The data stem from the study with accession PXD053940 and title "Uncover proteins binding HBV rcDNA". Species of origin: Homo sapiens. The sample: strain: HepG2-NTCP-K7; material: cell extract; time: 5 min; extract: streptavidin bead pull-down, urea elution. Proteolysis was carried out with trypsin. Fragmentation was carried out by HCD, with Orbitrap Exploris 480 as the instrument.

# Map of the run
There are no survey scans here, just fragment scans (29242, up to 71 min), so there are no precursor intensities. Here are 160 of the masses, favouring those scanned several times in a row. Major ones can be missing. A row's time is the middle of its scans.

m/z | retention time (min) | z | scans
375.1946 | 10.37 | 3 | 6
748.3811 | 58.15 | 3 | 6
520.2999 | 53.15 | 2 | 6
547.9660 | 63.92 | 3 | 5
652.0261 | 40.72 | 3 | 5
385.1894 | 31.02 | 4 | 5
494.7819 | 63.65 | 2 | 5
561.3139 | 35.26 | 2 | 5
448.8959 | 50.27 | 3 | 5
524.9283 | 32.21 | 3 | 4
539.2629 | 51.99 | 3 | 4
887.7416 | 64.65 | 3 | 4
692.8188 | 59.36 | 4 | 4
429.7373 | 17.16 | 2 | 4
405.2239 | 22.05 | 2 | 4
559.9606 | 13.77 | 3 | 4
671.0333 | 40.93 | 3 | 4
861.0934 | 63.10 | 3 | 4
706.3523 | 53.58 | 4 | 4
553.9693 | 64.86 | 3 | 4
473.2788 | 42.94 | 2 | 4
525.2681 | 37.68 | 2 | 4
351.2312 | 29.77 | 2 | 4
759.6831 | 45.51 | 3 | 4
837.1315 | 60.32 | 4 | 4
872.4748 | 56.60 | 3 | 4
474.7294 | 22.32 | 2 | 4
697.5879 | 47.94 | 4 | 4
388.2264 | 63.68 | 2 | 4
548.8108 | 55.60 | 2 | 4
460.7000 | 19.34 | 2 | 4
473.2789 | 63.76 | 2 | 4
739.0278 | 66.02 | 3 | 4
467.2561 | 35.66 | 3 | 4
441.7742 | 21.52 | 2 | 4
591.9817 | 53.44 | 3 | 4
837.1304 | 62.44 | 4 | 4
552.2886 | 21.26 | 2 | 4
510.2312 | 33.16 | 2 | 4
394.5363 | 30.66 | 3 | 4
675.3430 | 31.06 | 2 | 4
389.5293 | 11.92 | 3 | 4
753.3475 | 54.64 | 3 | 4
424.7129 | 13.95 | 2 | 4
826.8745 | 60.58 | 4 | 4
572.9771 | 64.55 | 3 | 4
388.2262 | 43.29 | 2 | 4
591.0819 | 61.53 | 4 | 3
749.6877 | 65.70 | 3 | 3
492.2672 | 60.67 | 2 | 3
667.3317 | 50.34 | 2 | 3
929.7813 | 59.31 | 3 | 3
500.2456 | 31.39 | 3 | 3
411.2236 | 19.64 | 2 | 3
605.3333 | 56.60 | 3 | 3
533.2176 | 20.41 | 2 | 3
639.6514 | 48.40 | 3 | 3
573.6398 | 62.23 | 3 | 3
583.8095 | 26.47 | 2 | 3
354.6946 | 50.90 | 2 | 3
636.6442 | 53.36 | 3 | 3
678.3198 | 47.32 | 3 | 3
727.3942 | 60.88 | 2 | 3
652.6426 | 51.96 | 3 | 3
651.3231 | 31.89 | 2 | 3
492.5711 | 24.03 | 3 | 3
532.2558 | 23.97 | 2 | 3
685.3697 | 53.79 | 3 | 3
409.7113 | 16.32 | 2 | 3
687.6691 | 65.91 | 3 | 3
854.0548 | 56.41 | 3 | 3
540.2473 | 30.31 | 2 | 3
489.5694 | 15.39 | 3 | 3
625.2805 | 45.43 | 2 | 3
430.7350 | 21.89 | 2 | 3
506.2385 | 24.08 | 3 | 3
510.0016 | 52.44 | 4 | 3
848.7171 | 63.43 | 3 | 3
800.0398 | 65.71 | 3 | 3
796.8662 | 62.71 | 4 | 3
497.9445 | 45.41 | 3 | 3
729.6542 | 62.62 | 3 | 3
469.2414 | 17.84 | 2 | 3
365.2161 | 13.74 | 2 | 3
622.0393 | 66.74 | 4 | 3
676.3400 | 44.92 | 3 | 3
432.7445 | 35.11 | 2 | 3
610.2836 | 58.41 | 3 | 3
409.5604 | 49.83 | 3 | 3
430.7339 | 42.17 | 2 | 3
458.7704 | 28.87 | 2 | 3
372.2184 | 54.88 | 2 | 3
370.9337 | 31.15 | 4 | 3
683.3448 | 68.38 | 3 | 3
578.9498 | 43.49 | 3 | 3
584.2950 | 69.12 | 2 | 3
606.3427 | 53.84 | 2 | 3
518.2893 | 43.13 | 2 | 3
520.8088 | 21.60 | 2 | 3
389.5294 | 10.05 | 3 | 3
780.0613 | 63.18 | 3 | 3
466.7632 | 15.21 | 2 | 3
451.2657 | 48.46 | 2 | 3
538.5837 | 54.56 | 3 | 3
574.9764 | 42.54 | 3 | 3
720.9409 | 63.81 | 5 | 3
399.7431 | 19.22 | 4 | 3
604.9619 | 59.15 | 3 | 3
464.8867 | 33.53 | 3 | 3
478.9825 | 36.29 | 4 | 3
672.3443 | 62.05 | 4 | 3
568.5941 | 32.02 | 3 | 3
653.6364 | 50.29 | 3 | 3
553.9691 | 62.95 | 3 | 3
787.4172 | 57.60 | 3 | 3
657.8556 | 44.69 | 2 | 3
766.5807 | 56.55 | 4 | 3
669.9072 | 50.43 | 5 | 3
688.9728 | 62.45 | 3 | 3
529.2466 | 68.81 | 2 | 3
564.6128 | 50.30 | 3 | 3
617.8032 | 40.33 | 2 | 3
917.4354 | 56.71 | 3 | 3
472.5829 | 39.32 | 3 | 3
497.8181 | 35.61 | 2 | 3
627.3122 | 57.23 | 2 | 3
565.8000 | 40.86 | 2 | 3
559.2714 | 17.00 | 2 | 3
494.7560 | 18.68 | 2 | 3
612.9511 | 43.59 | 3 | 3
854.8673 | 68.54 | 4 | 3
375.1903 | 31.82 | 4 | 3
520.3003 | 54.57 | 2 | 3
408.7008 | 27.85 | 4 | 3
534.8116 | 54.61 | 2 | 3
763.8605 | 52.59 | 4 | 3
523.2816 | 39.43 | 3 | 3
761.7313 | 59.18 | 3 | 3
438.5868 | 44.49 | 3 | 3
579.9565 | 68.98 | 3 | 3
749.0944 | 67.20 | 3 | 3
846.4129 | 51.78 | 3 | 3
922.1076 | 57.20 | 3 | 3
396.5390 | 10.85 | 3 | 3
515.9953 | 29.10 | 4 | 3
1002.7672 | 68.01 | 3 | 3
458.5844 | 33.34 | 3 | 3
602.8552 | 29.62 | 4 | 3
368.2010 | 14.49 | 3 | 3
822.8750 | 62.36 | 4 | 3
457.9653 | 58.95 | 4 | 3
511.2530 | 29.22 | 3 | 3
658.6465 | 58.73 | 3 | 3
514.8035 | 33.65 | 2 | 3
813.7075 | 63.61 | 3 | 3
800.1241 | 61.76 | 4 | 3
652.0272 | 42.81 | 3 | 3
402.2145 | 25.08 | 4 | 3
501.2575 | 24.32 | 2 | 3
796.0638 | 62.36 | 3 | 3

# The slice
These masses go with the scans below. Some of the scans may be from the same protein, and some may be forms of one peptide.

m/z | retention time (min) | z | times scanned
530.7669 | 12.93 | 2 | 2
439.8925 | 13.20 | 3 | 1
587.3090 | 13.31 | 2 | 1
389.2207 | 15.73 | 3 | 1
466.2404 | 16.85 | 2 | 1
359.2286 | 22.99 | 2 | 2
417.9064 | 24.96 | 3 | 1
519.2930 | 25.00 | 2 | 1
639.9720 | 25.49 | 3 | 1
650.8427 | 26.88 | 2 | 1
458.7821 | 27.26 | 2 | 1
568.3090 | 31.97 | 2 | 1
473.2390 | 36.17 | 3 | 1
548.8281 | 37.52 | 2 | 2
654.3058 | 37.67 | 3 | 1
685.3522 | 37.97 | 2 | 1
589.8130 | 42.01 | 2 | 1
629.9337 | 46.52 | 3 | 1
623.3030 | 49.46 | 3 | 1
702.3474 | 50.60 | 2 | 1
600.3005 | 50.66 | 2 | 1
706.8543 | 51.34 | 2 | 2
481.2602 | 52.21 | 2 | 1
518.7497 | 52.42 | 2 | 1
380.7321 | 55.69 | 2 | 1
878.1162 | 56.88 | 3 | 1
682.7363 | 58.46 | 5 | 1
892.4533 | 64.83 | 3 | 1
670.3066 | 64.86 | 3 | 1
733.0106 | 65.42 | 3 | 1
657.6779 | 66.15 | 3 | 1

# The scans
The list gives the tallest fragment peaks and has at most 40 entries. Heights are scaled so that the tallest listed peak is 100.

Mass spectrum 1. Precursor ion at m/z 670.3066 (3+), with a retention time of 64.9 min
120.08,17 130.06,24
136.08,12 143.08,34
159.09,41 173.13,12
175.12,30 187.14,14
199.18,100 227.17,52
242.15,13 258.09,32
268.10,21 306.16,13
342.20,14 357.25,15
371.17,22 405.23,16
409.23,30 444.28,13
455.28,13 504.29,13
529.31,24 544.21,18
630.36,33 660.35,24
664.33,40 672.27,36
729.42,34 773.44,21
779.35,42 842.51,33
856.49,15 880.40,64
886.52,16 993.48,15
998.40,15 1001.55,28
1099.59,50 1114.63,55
Ions assigned:
* 880.40 = y7
* 779.35 = y6
* 159.09 = imm(W)
* 664.33 = y5
* 672.27 = b5
* 175.12 = y1
* 268.10 = b2
* 544.21 = b4
* 120.08 = imm(F)
* 405.23 = y3
* 998.40 = b8-H2O
* 993.48 = y8
* 306.16 = y2
* 504.29 = y4
Leading candidate: (+43.01)-SHFEQWGTLTDC(+57.02)VVMR
Conf.: 80%
Could also be: n/a
Source protein: Heterogeneous nuclear ribonucleoprotein A1 (HNRNPA1, P09651) (or a close relative), if the peptide is right

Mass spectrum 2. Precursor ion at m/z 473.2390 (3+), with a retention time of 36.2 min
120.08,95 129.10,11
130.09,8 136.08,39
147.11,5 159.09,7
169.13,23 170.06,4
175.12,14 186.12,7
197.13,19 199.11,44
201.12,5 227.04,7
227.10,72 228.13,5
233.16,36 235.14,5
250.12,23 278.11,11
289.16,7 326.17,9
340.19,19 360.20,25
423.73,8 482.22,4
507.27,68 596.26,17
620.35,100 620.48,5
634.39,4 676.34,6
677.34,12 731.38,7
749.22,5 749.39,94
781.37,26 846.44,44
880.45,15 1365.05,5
Ions assigned:
* 120.08 = imm(F)
* 136.08 = imm(Y)
* 233.16 = a2
* 781.37 = y5
* 596.26 = y4
* 880.45 = y6
* 175.12 = y1
* 482.22 = y3
Leading candidate: FINYVK(+57.02)NC(+57.02)FR
Conf.: 75%
Could also be: n/a
Source protein: Nucleophosmin (NPM1, P06748), if the peptide is right

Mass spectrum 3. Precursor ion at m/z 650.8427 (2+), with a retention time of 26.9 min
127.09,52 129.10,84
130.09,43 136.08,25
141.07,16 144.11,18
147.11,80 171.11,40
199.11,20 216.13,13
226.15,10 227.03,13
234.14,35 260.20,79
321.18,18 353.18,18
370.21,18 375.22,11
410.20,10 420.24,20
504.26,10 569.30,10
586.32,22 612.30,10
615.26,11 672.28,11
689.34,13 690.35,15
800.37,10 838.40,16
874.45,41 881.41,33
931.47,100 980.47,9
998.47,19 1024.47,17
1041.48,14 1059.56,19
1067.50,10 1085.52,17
Ions assigned:
* 931.47 = y9
* 129.10 = y1-H2O
* 147.11 = y1
* 260.20 = y2
* 130.09 = y1-NH3
* 874.45 = y8
* 1059.56 = y10
* 353.18 = b3-NH3
* 370.21 = b3
* 690.35 = y6
* 1041.48 = b10
* 375.22 = y3
* 615.26 = int. PSSVED
* 504.26 = y4
* 410.20 = b4-NH3
* 226.15 = int. PK
Leading candidate: (+43.01)-TPKGPSSVEDIK
Conf.: 85%
Could also be: n/a
Source protein: Nucleophosmin (NPM1, P06748)

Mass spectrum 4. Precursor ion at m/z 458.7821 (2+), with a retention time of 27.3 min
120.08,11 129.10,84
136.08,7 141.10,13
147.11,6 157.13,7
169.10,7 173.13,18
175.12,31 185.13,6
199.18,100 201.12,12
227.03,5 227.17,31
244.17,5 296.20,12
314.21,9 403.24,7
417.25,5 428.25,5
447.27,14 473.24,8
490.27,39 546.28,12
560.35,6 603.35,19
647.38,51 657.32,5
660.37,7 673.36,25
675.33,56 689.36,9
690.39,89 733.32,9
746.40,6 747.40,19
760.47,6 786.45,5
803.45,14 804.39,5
Ions assigned:
* 199.18 = a2
* 690.39 = y6
* 490.27 = y4
* 175.12 = y1
* 227.17 = b2
* 673.36 = y6-NH3
* 603.35 = y5
* 173.13 = int. LS-CO
* 296.20 = b3-H2O
* 201.12 = int. LS
* 314.21 = b3
* 473.24 = y4-NH3
* 403.24 = y3
* 786.45 = y7-NH3
Leading candidate: LLSISGK(+43.01)R
Conf.: 90%
Could also be: n/a
Source protein: Nucleophosmin (NPM1, P06748)

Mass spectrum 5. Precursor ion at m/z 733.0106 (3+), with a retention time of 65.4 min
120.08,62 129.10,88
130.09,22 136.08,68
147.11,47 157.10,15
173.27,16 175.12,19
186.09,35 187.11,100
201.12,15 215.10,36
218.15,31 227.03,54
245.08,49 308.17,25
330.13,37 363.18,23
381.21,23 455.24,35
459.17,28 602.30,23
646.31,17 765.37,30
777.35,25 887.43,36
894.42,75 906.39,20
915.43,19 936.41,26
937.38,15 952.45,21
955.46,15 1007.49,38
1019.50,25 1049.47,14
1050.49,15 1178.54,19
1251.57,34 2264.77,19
Ions assigned:
* 936.41 = b8
* 777.35 = y6
* 1019.50 = y8
* 906.39 = y7
* 1178.54 = b10
* 175.12 = y1
* 646.31 = y5
* 955.46 = y16-H2O^2
* 1049.47 = b9
Leading candidate: (+57.02)-DPTVHDDVLELEMDELNR
Conf.: 25%
Could also be: DPTVH(+57.02)DDVLELEMDELNR [10%]
Source protein: DNA-dependent protein kinase catalytic subunit (PRKDC, P78527), if the peptide is right

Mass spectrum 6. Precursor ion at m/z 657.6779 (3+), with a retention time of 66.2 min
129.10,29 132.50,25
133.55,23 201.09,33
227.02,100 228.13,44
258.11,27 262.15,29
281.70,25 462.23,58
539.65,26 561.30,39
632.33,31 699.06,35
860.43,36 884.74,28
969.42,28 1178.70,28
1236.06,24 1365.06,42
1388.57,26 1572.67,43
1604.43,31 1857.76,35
Ions assigned:
* 462.23 = y4
* 561.30 = y5
* 201.09 = b2
* 632.33 = y6
* 262.15 = y2
Leading candidate: EAVQVLEQLTNNAVAESR
Conf.: 90%
Could also be: n/a
Source protein: Isoform 3 of Intraflagellar transport protein 122 homolog (IFT122, Q9HBG6-3) (or a close relative)

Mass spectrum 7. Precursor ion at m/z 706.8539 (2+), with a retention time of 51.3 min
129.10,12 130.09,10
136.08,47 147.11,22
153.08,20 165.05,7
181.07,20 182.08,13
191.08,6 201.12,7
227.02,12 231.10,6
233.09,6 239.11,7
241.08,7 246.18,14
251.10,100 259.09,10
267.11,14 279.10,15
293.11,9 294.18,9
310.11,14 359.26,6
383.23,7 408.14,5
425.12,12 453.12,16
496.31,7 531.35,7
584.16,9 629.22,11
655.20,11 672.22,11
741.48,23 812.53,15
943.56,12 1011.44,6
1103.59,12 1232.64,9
Ions assigned:
* 741.48 = y7
* 147.11 = y1
* 181.07 = b1
* 153.08 = a1
* 812.53 = y8
* 246.18 = y2
* 310.11 = b2
* 129.10 = y1-H2O
* 1103.59 = y10
* 943.56 = y9
* 672.22 = b5
* 130.09 = y1-NH3
* 1232.64 = y11
* 496.31 = int. PLTAL
* 383.23 = int. APLT
* 531.35 = y5
* 359.26 = y3
Leading candidate: (+43.01)-HEC(+57.02)MAPLTALVK
Conf.: 90%
Could also be: n/a
Source protein: DNA-dependent protein kinase catalytic subunit (PRKDC, P78527)

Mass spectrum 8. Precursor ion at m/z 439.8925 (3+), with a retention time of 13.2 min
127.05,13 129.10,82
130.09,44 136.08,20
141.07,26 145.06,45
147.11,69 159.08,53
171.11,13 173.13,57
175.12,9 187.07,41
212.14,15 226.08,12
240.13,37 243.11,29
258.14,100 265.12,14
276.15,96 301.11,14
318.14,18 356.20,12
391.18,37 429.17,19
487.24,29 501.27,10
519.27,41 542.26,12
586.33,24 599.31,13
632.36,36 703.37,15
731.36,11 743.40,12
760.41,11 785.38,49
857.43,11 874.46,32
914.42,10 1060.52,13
Ions assigned:
* 258.14 = b3
* 276.15 = y2
* 129.10 = y1-H2O
* 147.11 = y1
* 159.08 = int. GE-CO
* 145.06 = b2
* 130.09 = y1-NH3
* 519.27 = y4
* 187.07 = int. GE
* 240.13 = b3-H2O
* 391.18 = y3
* 632.36 = y5
* 874.46 = y7
* 243.11 = int. NQ
* 429.17 = int. GENQ
* 301.11 = int. GEN
* 1060.52 = y9
* 171.11 = int. IG
* 127.05 = b2-H2O
* 743.40 = y6-NH3
* 760.41 = y6
* 857.43 = y7-NH3
* 501.27 = y4-H2O
Leading candidate: GSIGENQIKDEK
Conf.: 99%
Could also be: n/a
Source protein: Isoform 4 of Caldesmon (CALD1, Q05682-4)

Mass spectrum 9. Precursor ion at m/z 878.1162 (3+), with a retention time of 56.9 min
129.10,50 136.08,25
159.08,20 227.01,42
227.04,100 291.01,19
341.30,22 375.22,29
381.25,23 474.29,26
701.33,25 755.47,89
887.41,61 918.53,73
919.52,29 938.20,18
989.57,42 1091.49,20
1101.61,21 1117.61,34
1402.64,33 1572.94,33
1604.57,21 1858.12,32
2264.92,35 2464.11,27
Ions assigned:
* 755.47 = y7
* 918.53 = y8
* 887.41 = b8
* 129.10 = y1-H2O
* 989.57 = y9
* 1117.61 = y10
* 1402.64 = b13
* 375.22 = y3
* 474.29 = y4
* 136.08 = imm(Y)
* 381.25 = int. PALV
* 159.08 = int. AS
Leading candidate: KEEENASVIDSAELQAYPALVVEK
Conf.: 90%
Could also be: n/a
Source protein: DNA-dependent protein kinase catalytic subunit (PRKDC, P78527)

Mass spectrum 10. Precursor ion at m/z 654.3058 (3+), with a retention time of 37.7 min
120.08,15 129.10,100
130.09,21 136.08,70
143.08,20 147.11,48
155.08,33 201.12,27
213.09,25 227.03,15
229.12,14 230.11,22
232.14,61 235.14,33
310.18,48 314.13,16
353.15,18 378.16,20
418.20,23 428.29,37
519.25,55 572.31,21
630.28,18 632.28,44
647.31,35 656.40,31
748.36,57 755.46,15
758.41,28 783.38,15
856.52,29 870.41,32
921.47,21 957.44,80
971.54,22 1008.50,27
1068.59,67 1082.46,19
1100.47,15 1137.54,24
Ions assigned: nothing assigned
Leading candidate: unidentified

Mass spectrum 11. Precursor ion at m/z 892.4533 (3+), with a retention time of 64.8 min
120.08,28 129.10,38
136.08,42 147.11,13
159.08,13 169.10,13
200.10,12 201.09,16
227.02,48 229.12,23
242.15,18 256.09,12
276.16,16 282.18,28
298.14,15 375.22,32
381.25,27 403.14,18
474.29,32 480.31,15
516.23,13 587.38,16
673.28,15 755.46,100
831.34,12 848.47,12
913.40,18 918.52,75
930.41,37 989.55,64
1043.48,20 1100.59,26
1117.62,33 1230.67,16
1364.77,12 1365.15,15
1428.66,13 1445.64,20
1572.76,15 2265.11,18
Ions assigned: nothing assigned
Leading candidate: none found

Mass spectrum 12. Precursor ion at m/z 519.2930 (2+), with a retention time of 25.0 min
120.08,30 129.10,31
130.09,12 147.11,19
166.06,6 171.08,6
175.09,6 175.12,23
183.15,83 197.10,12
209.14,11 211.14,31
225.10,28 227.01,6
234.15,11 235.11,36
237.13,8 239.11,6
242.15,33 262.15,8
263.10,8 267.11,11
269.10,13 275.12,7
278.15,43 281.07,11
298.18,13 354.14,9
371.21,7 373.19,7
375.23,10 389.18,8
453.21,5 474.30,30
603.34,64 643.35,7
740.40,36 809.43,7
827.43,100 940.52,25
Ions assigned:
* 827.43 = y7
* 183.15 = a2
* 603.34 = y5
* 740.40 = y6
* 211.14 = b2
* 474.30 = y4
* 225.10 = int. SH
* 940.52 = y8
* 175.12 = y1
* 298.18 = b3
* 197.10 = int. SH-CO
* 267.11 = int. HE
* 375.23 = y3
* 354.14 = int. SHE
* 262.15 = y2
* 809.43 = y7-H2O
* 239.11 = int. HE-CO
* 453.21 = int. SHEV
Leading candidate: PLSHEVISR
Conf.: 99%
Could also be: n/a
Source protein: Eukaryotic translation initiation factor 2 subunit 3 (EIF2S3, P41091) (or a close relative)

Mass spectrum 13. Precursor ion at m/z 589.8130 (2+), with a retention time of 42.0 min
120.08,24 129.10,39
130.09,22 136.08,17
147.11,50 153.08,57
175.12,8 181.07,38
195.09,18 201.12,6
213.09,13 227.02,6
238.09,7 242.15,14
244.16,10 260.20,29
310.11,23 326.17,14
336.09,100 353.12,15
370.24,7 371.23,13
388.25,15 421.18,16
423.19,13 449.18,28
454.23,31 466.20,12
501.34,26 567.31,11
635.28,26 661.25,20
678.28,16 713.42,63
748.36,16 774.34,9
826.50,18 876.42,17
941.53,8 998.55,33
Ions assigned:
* 713.42 = y6
* 153.08 = a1
* 147.11 = y1
* 129.10 = y1-H2O
* 181.07 = b1
* 998.55 = y9
* 454.23 = int. PDIQ
* 260.20 = y2
* 501.34 = y4
* 130.09 = y1-NH3
* 826.50 = y7
* 678.28 = b6
* 353.12 = b3
* 388.25 = y3
* 326.17 = int. DLP
* 242.15 = int. IQ
* 371.23 = y3-NH3
* 213.09 = int. PD
* 466.20 = b4
* 567.31 = int. PDIQI
* 941.53 = y8
* 370.24 = y3-H2O
* 238.09 = b2
Leading candidate: (+43.01)-HGDLPDIQIK
Conf.: 90%
Could also be: n/a
Source protein: DNA-dependent protein kinase catalytic subunit (PRKDC, P78527)

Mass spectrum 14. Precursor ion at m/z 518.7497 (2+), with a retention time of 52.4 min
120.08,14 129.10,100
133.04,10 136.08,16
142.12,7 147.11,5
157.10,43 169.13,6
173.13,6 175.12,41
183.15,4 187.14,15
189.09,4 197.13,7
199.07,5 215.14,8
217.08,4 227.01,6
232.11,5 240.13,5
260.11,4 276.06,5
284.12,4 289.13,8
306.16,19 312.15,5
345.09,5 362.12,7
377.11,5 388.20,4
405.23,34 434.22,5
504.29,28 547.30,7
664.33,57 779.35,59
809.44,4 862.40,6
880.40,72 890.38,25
Ions assigned:
* 129.10 = a1
* 880.40 = y7
* 779.35 = y6
* 664.33 = y5
* 157.10 = b1
* 175.12 = y1
* 405.23 = y3
* 504.29 = y4
* 306.16 = y2
* 133.04 = imm(C(cam))
* 289.13 = y2-NH3
* 240.13 = b2-H2O
* 199.07 = int. TD-H2O
* 232.11 = int. C(+57.02)V-CO
* 377.11 = int. TDC(+57.02)
* 276.06 = int. DC(+57.02)
* 260.11 = int. C(+57.02)V
* 189.09 = int. TD-CO
* 217.08 = int. TD
* 388.20 = y3-NH3
Leading candidate: (+43.01)-LTDC(+57.02)VVMR
Conf.: 90%
Could also be: n/a
Source protein: Heterogeneous nuclear ribonucleoprotein A1 (HNRNPA1, P09651) (or a close relative)

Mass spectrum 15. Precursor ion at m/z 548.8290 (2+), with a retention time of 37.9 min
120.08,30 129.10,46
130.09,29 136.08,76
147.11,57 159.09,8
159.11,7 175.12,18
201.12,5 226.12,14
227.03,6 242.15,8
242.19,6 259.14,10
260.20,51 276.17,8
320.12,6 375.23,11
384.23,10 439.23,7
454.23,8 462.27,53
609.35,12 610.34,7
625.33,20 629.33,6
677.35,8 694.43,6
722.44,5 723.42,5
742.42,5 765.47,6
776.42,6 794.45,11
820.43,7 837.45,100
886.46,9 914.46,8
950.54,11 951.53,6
Ions assigned:
* 837.45 = b7
* 147.11 = y1
* 260.20 = y2
* 129.10 = y1-H2O
* 130.09 = y1-NH3
* 226.12 = int. PQ
* 609.35 = b5
* 950.54 = b8
* 384.23 = b3
* 454.23 = int. PQID
* 242.15 = int. QI
* 820.43 = b7-NH3
* 242.19 = y2-H2O
* 722.44 = b6
Leading candidate: (+43.01)-AIRPQIDLK
Conf.: 75%
Could also be: n/a
Source protein: DNA-dependent protein kinase catalytic subunit (PRKDC, P78527), if the peptide is right

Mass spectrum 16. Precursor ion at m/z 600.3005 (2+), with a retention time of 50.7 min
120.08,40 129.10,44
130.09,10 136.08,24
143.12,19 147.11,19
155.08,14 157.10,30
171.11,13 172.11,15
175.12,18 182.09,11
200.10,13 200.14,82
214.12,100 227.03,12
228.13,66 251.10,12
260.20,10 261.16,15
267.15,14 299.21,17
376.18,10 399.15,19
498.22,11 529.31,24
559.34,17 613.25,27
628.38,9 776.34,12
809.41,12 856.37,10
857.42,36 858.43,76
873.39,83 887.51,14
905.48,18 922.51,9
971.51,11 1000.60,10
Ions assigned:
* 214.12 = b2
* 873.39 = y8
* 129.10 = a1
* 157.10 = b1
* 613.25 = int. PGDEVD
* 147.11 = y1
* 399.15 = int. PGDE
* 299.21 = a3
* 261.16 = y2
* 776.34 = y7
* 498.22 = int. PGDEV
* 130.09 = y1-NH3
* 376.18 = y3
* 856.37 = y8-NH3
Leading candidate: (+43.01)-LGLPGDEVDNK
Conf.: 85%
Could also be: n/a
Source protein: DNA-dependent protein kinase catalytic subunit (PRKDC, P78527)

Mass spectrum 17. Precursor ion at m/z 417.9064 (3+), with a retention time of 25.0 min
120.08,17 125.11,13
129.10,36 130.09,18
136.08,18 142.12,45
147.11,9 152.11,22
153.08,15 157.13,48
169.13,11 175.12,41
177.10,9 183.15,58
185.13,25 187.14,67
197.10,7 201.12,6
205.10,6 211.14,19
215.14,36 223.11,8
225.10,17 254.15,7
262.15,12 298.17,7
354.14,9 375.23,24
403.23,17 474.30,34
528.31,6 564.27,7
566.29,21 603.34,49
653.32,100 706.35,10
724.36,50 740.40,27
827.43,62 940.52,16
Against scan 12, the neutral mass is about 214.13 Da heavier. The peaks in common include that scan's y1, y2, y3, y4, y5, y6, y7 and y8.
Ions assigned:
* 187.14 = a2
* 827.43 = y7
* 603.34 = y5
* 175.12 = y1
* 215.14 = b2
* 474.30 = y4
* 740.40 = y6
* 375.23 = y3
* 940.52 = y8
* 262.15 = y2
* 354.14 = int. SHE
* 298.17 = int. PLS
* 564.27 = int. PLSHE
Leading candidate: LTPLSHEVISR
Conf.: 99%
Could also be: n/a
Source protein: Eukaryotic translation initiation factor 2 subunit 3 (EIF2S3, P41091) (or a close relative)

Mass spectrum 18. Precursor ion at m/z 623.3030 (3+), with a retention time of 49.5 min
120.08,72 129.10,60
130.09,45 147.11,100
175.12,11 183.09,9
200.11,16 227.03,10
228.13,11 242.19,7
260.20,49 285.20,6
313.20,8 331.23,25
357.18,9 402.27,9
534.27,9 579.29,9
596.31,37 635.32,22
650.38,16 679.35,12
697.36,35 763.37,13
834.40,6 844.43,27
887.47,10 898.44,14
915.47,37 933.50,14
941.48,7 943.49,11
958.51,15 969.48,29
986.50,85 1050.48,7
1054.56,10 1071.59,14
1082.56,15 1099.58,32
Ions assigned:
* 120.08 = imm(F)
* 635.32 = y5
* 763.37 = y6
* 228.13 = b2
* 175.12 = y1
* 357.18 = b3
* 534.27 = y4
* 1050.48 = y9
* 834.40 = y7
Leading candidate: LNEVQSFSEAQTEMVR
Conf.: 99%
Could also be: n/a
Source protein: Endosome-associated-trafficking regulator 1 (ENTR1, Q96C92)

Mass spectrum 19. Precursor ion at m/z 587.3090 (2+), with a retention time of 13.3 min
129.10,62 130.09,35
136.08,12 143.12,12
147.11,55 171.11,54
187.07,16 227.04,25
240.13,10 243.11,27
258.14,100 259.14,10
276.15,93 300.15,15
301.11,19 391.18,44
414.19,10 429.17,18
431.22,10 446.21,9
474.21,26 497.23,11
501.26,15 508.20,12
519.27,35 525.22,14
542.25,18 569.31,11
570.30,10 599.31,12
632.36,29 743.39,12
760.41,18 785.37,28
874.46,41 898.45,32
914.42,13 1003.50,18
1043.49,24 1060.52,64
Against scan 8, the neutral mass is about 144.05 Da lighter. Shared peaks include scan 8's y1, y2, y3, y4, y5, y6, y7 and y9.
Ions assigned:
* 258.14 = y2-H2O
* 276.15 = y2
* 1060.52 = y9
* 129.10 = y1-H2O
* 147.11 = y1
* 171.11 = b2
* 391.18 = y3
* 874.46 = y7
* 519.27 = y4
* 130.09 = y1-NH3
* 898.45 = b8
* 632.36 = y5
* 243.11 = int. NQ
* 1043.49 = y9-NH3
* 301.11 = int. GEN
* 542.25 = b5
* 429.17 = int. GENQ
* 1003.50 = y8
* 760.41 = y6
* 187.07 = int. GE
* 300.15 = b3
* 501.26 = y4-H2O
* 525.22 = b5-NH3
* 743.39 = y6-NH3
* 143.12 = a2
* 414.19 = b4
Leading candidate: IGENQIKDEK
Conf.: 99%
Could also be: n/a
Source protein: Isoform 4 of Caldesmon (CALD1, Q05682-4)

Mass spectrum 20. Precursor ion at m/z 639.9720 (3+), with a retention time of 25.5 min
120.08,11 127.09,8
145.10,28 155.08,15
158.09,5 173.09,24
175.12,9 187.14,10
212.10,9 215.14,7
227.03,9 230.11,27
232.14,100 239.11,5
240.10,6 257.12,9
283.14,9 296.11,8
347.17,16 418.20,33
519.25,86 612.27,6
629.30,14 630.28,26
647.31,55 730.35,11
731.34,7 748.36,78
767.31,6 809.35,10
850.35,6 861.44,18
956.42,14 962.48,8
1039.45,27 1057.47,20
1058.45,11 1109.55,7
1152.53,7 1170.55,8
Ions assigned:
* 232.14 = y2
* 519.25 = y5
* 748.36 = y7
* 647.31 = y6
* 418.20 = y4
* 145.10 = a2
* 1039.45 = b9-H2O
* 230.11 = int. TQ
* 630.28 = y6-NH3
* 173.09 = b2
* 1057.47 = b9
* 861.44 = y8
* 347.17 = y3
* 155.08 = b2-H2O
* 956.42 = b8
* 629.30 = y6-H2O
* 120.08 = imm(F)
* 730.35 = y7-H2O
* 809.35 = b7
* 187.14 = int. TL-CO
* 283.14 = b3-H2O
* 212.10 = int. TQ-H2O
* 175.12 = y1
* 257.12 = int. QQ
* 1170.55 = b10
* 962.48 = y9
* 1152.53 = b10-H2O
* 215.14 = int. TL
* 1109.55 = y10
* 158.09 = y1-NH3
Leading candidate: ATQQQHDFTLTQTADGR
Conf.: 99%
Could also be: n/a
Source protein: DNA-dependent protein kinase catalytic subunit (PRKDC, P78527)

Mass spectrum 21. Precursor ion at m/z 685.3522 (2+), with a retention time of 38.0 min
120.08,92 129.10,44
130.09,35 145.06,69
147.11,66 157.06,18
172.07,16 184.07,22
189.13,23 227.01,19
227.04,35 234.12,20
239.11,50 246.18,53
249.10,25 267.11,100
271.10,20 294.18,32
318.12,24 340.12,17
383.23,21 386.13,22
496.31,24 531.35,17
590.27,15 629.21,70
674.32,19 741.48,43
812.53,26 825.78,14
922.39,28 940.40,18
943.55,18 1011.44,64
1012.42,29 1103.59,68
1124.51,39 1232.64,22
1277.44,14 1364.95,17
Against scan 7, the neutral mass is about 43.00 Da lighter. Recurring here: scan 7's y1, y2, y5, y7, y8, y9, y10 and y11. Moved by the same mass: scan 7's b2 to 267.11, b5 to 629.21.
Ions assigned:
* 267.11 = b2
* 629.21 = b5
* 1103.59 = y10
* 147.11 = y1
* 1011.44 = b9
* 246.18 = y2
* 239.11 = a2
* 129.10 = y1-H2O
* 741.48 = y7
* 1124.51 = b10
* 130.09 = y1-NH3
* 922.39 = b8-H2O
* 812.53 = y8
* 249.10 = b2-H2O
* 496.31 = int. PLTAL
* 1232.64 = y11
* 383.23 = int. APLT
* 943.55 = y9
* 940.40 = b8
* 531.35 = y5
Leading candidate: HEC(+57.02)MAPLTALVK
Conf.: 99%
Could also be: n/a
Source protein: DNA-dependent protein kinase catalytic subunit (PRKDC, P78527)

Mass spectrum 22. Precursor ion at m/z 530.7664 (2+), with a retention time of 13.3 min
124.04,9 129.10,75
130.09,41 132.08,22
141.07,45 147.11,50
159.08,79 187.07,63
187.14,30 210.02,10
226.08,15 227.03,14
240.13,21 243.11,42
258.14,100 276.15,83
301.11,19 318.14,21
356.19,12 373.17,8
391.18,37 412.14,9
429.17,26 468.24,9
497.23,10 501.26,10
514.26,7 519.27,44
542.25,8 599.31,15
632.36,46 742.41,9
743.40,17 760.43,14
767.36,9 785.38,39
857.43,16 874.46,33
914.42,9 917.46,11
Compared with scan 19, the neutral mass is about 113.09 Da lighter. Recurring here: that scan's y1, y2, y3, y4, y5 and y7. Moved by the same mass: that scan's b3 to 187.07 (b2 here), b4 to 301.11 (b3 here), b5 to 429.17 (b4 here), b8 to 785.38 (b7 here).
Ions assigned:
* 258.14 = y2-H2O
* 276.15 = y2
* 159.08 = a2
* 129.10 = y1-H2O
* 187.07 = b2
* 147.11 = y1
* 632.36 = y5
* 519.27 = y4
* 243.11 = int. NQ
* 130.09 = y1-NH3
* 785.38 = b7
* 391.18 = y3
* 874.46 = y7
* 429.17 = b4
* 301.11 = b3
* 743.40 = y6-NH3
* 857.43 = y7-NH3
* 356.19 = int. NQI
* 501.26 = y4-H2O
* 742.41 = y6-H2O
* 914.42 = b8
* 412.14 = b4-NH3
* 767.36 = b7-H2O
* 542.25 = b5
* 373.17 = y3-H2O
Leading candidate: GENQIKDEK
Conf.: 99%
Could also be: n/a
Source protein: Isoform 4 of Caldesmon (CALD1, Q05682-4)

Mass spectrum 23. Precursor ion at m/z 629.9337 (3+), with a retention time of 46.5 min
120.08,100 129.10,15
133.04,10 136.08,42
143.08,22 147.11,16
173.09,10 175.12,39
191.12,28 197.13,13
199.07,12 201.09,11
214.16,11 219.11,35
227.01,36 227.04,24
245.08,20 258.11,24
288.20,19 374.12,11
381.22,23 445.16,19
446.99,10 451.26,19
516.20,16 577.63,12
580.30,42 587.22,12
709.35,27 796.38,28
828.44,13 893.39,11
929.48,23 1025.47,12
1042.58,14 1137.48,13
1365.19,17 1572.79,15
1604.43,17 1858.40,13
Ions assigned:
* 120.08 = imm(F)
* 580.30 = y4
* 136.08 = imm(Y)
* 175.12 = y1
* 219.11 = int. AF
* 796.38 = y6
* 191.12 = int. AF-CO
* 709.35 = y5
* 258.11 = b3
* 143.08 = b2
* 245.08 = int. DE
* 288.20 = y2
* 445.16 = int. ADEE
* 451.26 = y3
* 516.20 = b5
* 1137.48 = y9-NH3
* 1025.47 = y8
* 587.22 = b6
* 374.12 = int. DEE
* 201.09 = int. EA
* 893.39 = y7-NH3
* 173.09 = int. EA-CO
Leading candidate: AADEEAFEDNSEEYIR
Conf.: 99%
Could also be: n/a
Source protein: Exportin-2 (CSE1L, P55060)

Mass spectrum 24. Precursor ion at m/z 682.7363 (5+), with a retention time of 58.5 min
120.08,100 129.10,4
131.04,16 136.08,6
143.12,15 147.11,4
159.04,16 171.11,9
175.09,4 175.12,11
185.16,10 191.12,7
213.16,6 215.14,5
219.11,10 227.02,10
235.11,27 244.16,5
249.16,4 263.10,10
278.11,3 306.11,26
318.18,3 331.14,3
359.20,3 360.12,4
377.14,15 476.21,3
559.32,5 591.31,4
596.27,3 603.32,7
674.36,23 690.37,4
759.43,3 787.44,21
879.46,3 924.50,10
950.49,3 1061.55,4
Ions assigned:
* 120.08 = imm(F)
* 306.11 = b2
* 674.36 = y6
* 787.44 = y7
* 159.04 = b1
* 131.04 = a1
* 377.14 = b3
* 143.12 = int. AV-CO
* 175.12 = y1
* 924.50 = y8
* 185.16 = int. VL-CO
* 219.11 = int. FA
* 171.11 = int. AV
* 603.32 = y5
* 191.12 = int. FA-CO
* 213.16 = int. VL
* 215.14 = int. TL
* 1061.55 = y9
* 318.18 = int. FAV
* 476.21 = b4
* 278.11 = a2
Leading candidate: (+43.01)-DFAVLEDHTLAHSLQEQEIEHHLASNVQR
Conf.: 40%
Could also be: n/a
Source protein: Coiled-coil domain-containing protein 50 (CCDC50, Q8IVM0), if the peptide is right

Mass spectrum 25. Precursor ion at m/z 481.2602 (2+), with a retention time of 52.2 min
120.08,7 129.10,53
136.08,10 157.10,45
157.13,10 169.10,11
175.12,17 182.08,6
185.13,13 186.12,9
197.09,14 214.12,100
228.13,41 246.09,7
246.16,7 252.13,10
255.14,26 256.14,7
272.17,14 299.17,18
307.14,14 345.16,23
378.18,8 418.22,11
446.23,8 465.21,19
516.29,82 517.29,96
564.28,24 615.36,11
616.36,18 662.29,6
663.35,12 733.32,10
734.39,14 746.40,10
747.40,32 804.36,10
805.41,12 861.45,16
Ions assigned:
* 129.10 = a1
* 157.10 = b1
* 228.13 = b2
* 564.28 = y5
* 465.21 = y4
* 299.17 = b3
* 734.39 = y7
* 307.14 = y2
* 663.35 = y6
* 805.41 = y8
* 378.18 = y3
Leading candidate: (+43.01)-LAAVVSAC(+57.02)K
Conf.: 90%
Could also be: n/a
Source protein: DNA-dependent protein kinase catalytic subunit (PRKDC, P78527)

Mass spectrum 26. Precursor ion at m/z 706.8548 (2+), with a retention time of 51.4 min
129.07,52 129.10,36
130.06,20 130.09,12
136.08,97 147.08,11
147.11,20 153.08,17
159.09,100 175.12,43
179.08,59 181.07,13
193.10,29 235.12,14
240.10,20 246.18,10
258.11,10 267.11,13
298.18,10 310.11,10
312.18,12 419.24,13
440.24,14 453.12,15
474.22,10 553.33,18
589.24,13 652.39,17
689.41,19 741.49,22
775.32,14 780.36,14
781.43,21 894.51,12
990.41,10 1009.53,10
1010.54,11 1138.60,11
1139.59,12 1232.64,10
Ions assigned:
* 129.10 = y1-H2O
* 741.49 = y7
* 147.11 = y1
* 153.08 = a1
* 181.07 = b1
* 130.09 = y1-NH3
* 246.18 = y2
* 310.11 = b2
* 1232.64 = y11
Leading candidate: (+43.01)-HEC(+57.02)MAPLTALVK
Conf.: 40%
Could also be: n/a
Source protein: DNA-dependent protein kinase catalytic subunit (PRKDC, P78527), if the peptide is right

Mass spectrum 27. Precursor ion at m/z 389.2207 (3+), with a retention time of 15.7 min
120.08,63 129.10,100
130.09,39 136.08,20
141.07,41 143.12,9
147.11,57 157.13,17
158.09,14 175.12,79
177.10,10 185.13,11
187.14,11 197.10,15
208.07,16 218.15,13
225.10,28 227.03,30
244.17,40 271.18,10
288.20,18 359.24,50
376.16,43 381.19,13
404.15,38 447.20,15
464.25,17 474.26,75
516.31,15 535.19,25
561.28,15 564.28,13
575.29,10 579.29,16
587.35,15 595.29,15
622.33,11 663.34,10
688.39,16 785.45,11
Ions assigned:
* 175.12 = y1
* 474.26 = y4
* 359.24 = y3
* 225.10 = b2
* 288.20 = y2
* 579.29 = b5
* 688.39 = y6
* 197.10 = a2
* 587.35 = y5
* 561.28 = b5-H2O
* 158.09 = y1-NH3
* 381.19 = b3
* 785.45 = y7
* 271.18 = y2-NH3
Leading candidate: SHRPTLDALR
Conf.: 99%
Could also be: n/a
Source protein: Spectrin beta chain, non-erythrocytic 2 (SPTBN2, O15020)

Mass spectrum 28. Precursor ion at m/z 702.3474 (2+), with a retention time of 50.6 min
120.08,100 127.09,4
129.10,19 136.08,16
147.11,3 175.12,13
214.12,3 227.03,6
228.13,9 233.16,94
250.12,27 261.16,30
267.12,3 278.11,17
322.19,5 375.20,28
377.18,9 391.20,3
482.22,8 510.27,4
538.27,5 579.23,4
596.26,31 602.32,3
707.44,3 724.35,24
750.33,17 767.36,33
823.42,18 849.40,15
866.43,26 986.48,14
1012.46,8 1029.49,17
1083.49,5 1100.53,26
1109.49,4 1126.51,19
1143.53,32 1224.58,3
Ions assigned:
* 120.08 = imm(F)
* 233.16 = a2
* 767.36 = y5
* 1143.53 = y8
* 596.26 = y4
* 261.16 = b2
* 375.20 = b3
* 250.12 = int. NY-CO
* 866.43 = y6
* 1126.51 = y8-NH3
* 750.33 = y5-NH3
* 1029.49 = y7
* 278.11 = int. NY
* 136.08 = imm(Y)
* 849.40 = y6-NH3
* 175.12 = y1
* 377.18 = int. NYV
* 228.13 = int. IN
* 482.22 = y3
* 1012.46 = y7-NH3
* 322.19 = y2
* 538.27 = b4
* 579.23 = y4-NH3
* 510.27 = a4
* 391.20 = int. INY
Leading candidate: FINYVK(+43.01)NC(+57.02)FR
Conf.: 90%
Could also be: n/a
Source protein: Nucleophosmin (NPM1, P06748)

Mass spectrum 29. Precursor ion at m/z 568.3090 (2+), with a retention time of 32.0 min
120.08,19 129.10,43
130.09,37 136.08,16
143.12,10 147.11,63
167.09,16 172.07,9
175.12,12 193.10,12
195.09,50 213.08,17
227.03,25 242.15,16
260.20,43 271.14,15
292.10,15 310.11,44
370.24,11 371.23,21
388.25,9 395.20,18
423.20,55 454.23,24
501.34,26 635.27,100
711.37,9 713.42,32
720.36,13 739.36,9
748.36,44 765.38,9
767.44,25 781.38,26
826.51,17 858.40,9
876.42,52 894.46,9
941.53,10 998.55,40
Relative to scan 13, this peptide measures about 43.01 Da lighter. The peaks in common include that scan's y1, y2, y3, y4, y6, y7, y8 and y9. Moved by the same mass: that scan's b2 to 195.09, b3 to 310.11, b4 to 423.20, b6 to 635.27.
Ions assigned:
* 635.27 = b6
* 147.11 = y1
* 423.20 = b4
* 876.42 = b8
* 195.09 = b2
* 748.36 = b7
* 310.11 = b3
* 129.10 = y1-H2O
* 260.20 = y2
* 998.55 = y9
* 130.09 = y1-NH3
* 713.42 = y6
* 501.34 = y4
* 454.23 = int. PDIQ
* 371.23 = y3-NH3
* 395.20 = a4
* 826.51 = y7
* 213.08 = int. PD
* 242.15 = int. IQ
* 167.09 = a2
* 292.10 = b3-H2O
* 720.36 = a7
* 370.24 = y3-H2O
* 941.53 = y8
* 388.25 = y3
Leading candidate: HGDLPDIQIK
Conf.: 99%
Could also be: n/a
Source protein: DNA-dependent protein kinase catalytic subunit (PRKDC, P78527)

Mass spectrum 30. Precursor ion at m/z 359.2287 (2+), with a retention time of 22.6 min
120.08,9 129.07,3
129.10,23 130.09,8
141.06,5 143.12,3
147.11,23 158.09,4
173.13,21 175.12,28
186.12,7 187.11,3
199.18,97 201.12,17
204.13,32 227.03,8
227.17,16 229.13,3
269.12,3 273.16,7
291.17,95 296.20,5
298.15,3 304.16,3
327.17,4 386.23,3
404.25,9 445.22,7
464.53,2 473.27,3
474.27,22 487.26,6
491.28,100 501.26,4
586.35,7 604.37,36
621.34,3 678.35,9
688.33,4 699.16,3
Ions assigned:
* 491.28 = y5
* 199.18 = a2
* 291.17 = y3
* 604.37 = y6
* 204.13 = y2
* 147.11 = y1
* 129.10 = y1-H2O
* 173.13 = int. LS-CO
* 201.12 = int. LS
* 227.17 = b2
* 404.25 = y4
* 130.09 = y1-NH3
* 273.16 = y3-H2O
* 586.35 = y6-H2O
* 186.12 = y2-H2O
* 296.20 = b3-H2O
* 473.27 = y5-H2O
* 187.11 = y2-NH3
Leading candidate: LLSLSGK
Conf.: 70%
Could also be: LLSISGK [30%]
Source protein: Nucleophosmin (NPM1, P06748) (or a close relative)

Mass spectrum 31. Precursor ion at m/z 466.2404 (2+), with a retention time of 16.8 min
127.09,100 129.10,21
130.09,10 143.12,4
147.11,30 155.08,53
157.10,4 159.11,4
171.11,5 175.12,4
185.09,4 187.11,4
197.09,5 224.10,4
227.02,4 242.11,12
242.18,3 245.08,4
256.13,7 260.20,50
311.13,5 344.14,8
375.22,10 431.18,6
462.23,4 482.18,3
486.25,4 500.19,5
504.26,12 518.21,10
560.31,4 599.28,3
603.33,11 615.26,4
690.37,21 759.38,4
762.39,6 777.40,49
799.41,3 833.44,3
Against scan 3, the neutral mass is about 369.20 Da lighter. Shared peaks include that scan's y1, y2, y3, y4 and y6.
Ions assigned:
* 127.09 = a2
* 155.08 = b2
* 260.20 = y2
* 777.40 = y7
* 147.11 = y1
* 129.10 = y1-H2O
* 690.37 = y6
* 242.11 = b3
* 504.26 = y4
* 603.33 = y5
* 130.09 = y1-NH3
* 375.22 = y3
* 344.14 = int. VED
* 431.18 = int. SVED
* 311.13 = b4-H2O
* 224.10 = b3-H2O
* 759.38 = y7-H2O
* 615.26 = int. PSSVED
* 486.25 = y4-H2O
* 159.11 = int. SV-CO
* 185.09 = int. PS
* 245.08 = int. ED
* 187.11 = int. SV
* 157.10 = int. PS-CO
* 242.18 = y2-H2O
Leading candidate: GPSSVEDIK
Conf.: 99%
Could also be: n/a
Source protein: Nucleophosmin (NPM1, P06748)

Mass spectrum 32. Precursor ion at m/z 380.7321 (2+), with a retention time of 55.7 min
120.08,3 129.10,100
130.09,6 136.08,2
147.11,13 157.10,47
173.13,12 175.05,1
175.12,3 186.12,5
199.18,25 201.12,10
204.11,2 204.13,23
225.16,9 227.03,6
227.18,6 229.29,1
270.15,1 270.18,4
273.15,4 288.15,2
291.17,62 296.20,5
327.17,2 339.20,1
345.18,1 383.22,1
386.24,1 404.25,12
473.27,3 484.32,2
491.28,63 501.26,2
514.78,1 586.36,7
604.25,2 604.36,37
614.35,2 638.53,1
Ions assigned:
* 129.10 = a1
* 491.28 = y5
* 291.17 = y3
* 157.10 = b1
* 604.36 = y6
* 204.13 = y2
* 147.11 = y1
* 404.25 = y4
* 173.13 = int. LS-CO
* 201.12 = int. LS
* 586.36 = y6-H2O
* 130.09 = y1-NH3
* 186.12 = y2-H2O
* 273.15 = y3-H2O
* 270.18 = b2
* 473.27 = y5-H2O
* 288.15 = int. SIS
* 614.35 = b6
* 270.15 = int. SIS-H2O
* 339.20 = b3-H2O
* 386.24 = y4-H2O
* 345.18 = int. SISG
Leading candidate: (+43.01)-LLSISGK
Conf.: 90%
Could also be: n/a
Source protein: Nucleophosmin (NPM1, P06748) (or a close relative)

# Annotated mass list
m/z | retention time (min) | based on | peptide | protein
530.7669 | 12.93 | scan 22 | GENQIKDEK | CALD1
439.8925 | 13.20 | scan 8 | GSIGENQIKDEK | CALD1
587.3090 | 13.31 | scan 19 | IGENQIKDEK | CALD1
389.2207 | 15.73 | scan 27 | SHRPTLDALR | SPTBN2
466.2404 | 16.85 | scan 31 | GPSSVEDIK | NPM1
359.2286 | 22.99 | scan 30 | LLSLSGK (I or L uncertain) | NPM1 (or a close relative)
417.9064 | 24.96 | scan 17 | LTPLSHEVISR | EIF2S3 (or a close relative)
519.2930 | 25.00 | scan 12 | PLSHEVISR | EIF2S3 (or a close relative)
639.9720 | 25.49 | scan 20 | ATQQQHDFTLTQTADGR | PRKDC
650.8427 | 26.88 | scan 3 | (+43.01)-TPKGPSSVEDIK | NPM1
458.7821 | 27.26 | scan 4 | LLSISGK(+43.01)R | NPM1
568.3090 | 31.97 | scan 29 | HGDLPDIQIK | PRKDC
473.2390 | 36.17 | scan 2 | FINYVK(+57.02)NC(+57.02)FR (uncertain) | NPM1, if the peptide is right
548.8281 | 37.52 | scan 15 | (+43.01)-AIRPQIDLK (uncertain) | PRKDC, if the peptide is right
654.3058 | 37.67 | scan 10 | no label | -
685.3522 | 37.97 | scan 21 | HEC(+57.02)MAPLTALVK | PRKDC
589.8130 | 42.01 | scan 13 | (+43.01)-HGDLPDIQIK | PRKDC
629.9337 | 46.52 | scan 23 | AADEEAFEDNSEEYIR | CSE1L
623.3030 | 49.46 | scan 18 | LNEVQSFSEAQTEMVR | ENTR1
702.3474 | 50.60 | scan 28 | FINYVK(+43.01)NC(+57.02)FR | NPM1
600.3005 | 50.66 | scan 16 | (+43.01)-LGLPGDEVDNK | PRKDC
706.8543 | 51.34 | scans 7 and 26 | (+43.01)-HEC(+57.02)MAPLTALVK | PRKDC
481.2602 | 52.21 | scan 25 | (+43.01)-LAAVVSAC(+57.02)K | PRKDC
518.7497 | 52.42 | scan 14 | (+43.01)-LTDC(+57.02)VVMR | HNRNPA1 (or a close relative)
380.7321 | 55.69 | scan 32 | (+43.01)-LLSISGK | NPM1 (or a close relative)
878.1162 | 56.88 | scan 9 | KEEENASVIDSAELQAYPALVVEK | PRKDC
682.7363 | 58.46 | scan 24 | (+43.01)-DFAVLEDHTLAHSLQEQEIEHHLASNVQR (only a guess) | CCDC50, if the peptide is right
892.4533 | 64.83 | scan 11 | no label | -
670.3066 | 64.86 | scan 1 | (+43.01)-SHFEQWGTLTDC(+57.02)VVMR (uncertain) | HNRNPA1 (or a close relative), if the peptide is right
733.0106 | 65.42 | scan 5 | (+57.02)-DPTVHDDVLELEMDELNR (only a guess) | PRKDC, if the peptide is right
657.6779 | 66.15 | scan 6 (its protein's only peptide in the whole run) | EAVQVLEQLTNNAVAESR | IFT122 (or a close relative) (rests on one peptide)

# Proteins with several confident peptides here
- Scans 3, 4, 28, 30, 31 and 32: 6 peptides of Nucleophosmin (NPM1, P06748). These scans cover residues 135-142, 237-248 and 268-277 of its 294 residues. 2 of the peptides could also come from a close relative. Scan 2 may belong here too.
- Scans 7, 9, 13, 16, 20, 21, 25 and 29: 6 peptides of DNA-dependent protein kinase catalytic subunit (PRKDC, P78527). These scans cover residues 1448-1456, 2091-2102, 2637-2653, 2705-2715, 2777-2786 and 3426-3449 of its 4128 residues. Scans 5, 15 and 26 may belong here too.
- Scans 8, 19 and 22: 3 peptides of Isoform 4 of Caldesmon (CALD1, Q05682-4). These scans cover residues 201-212 of its 538 residues.
- Scans 12 and 17: 2 peptides of Eukaryotic translation initiation factor 2 subunit 3 (EIF2S3, P41091). These scans cover residues 28-38 of its 472 residues. Each could also come from a close relative.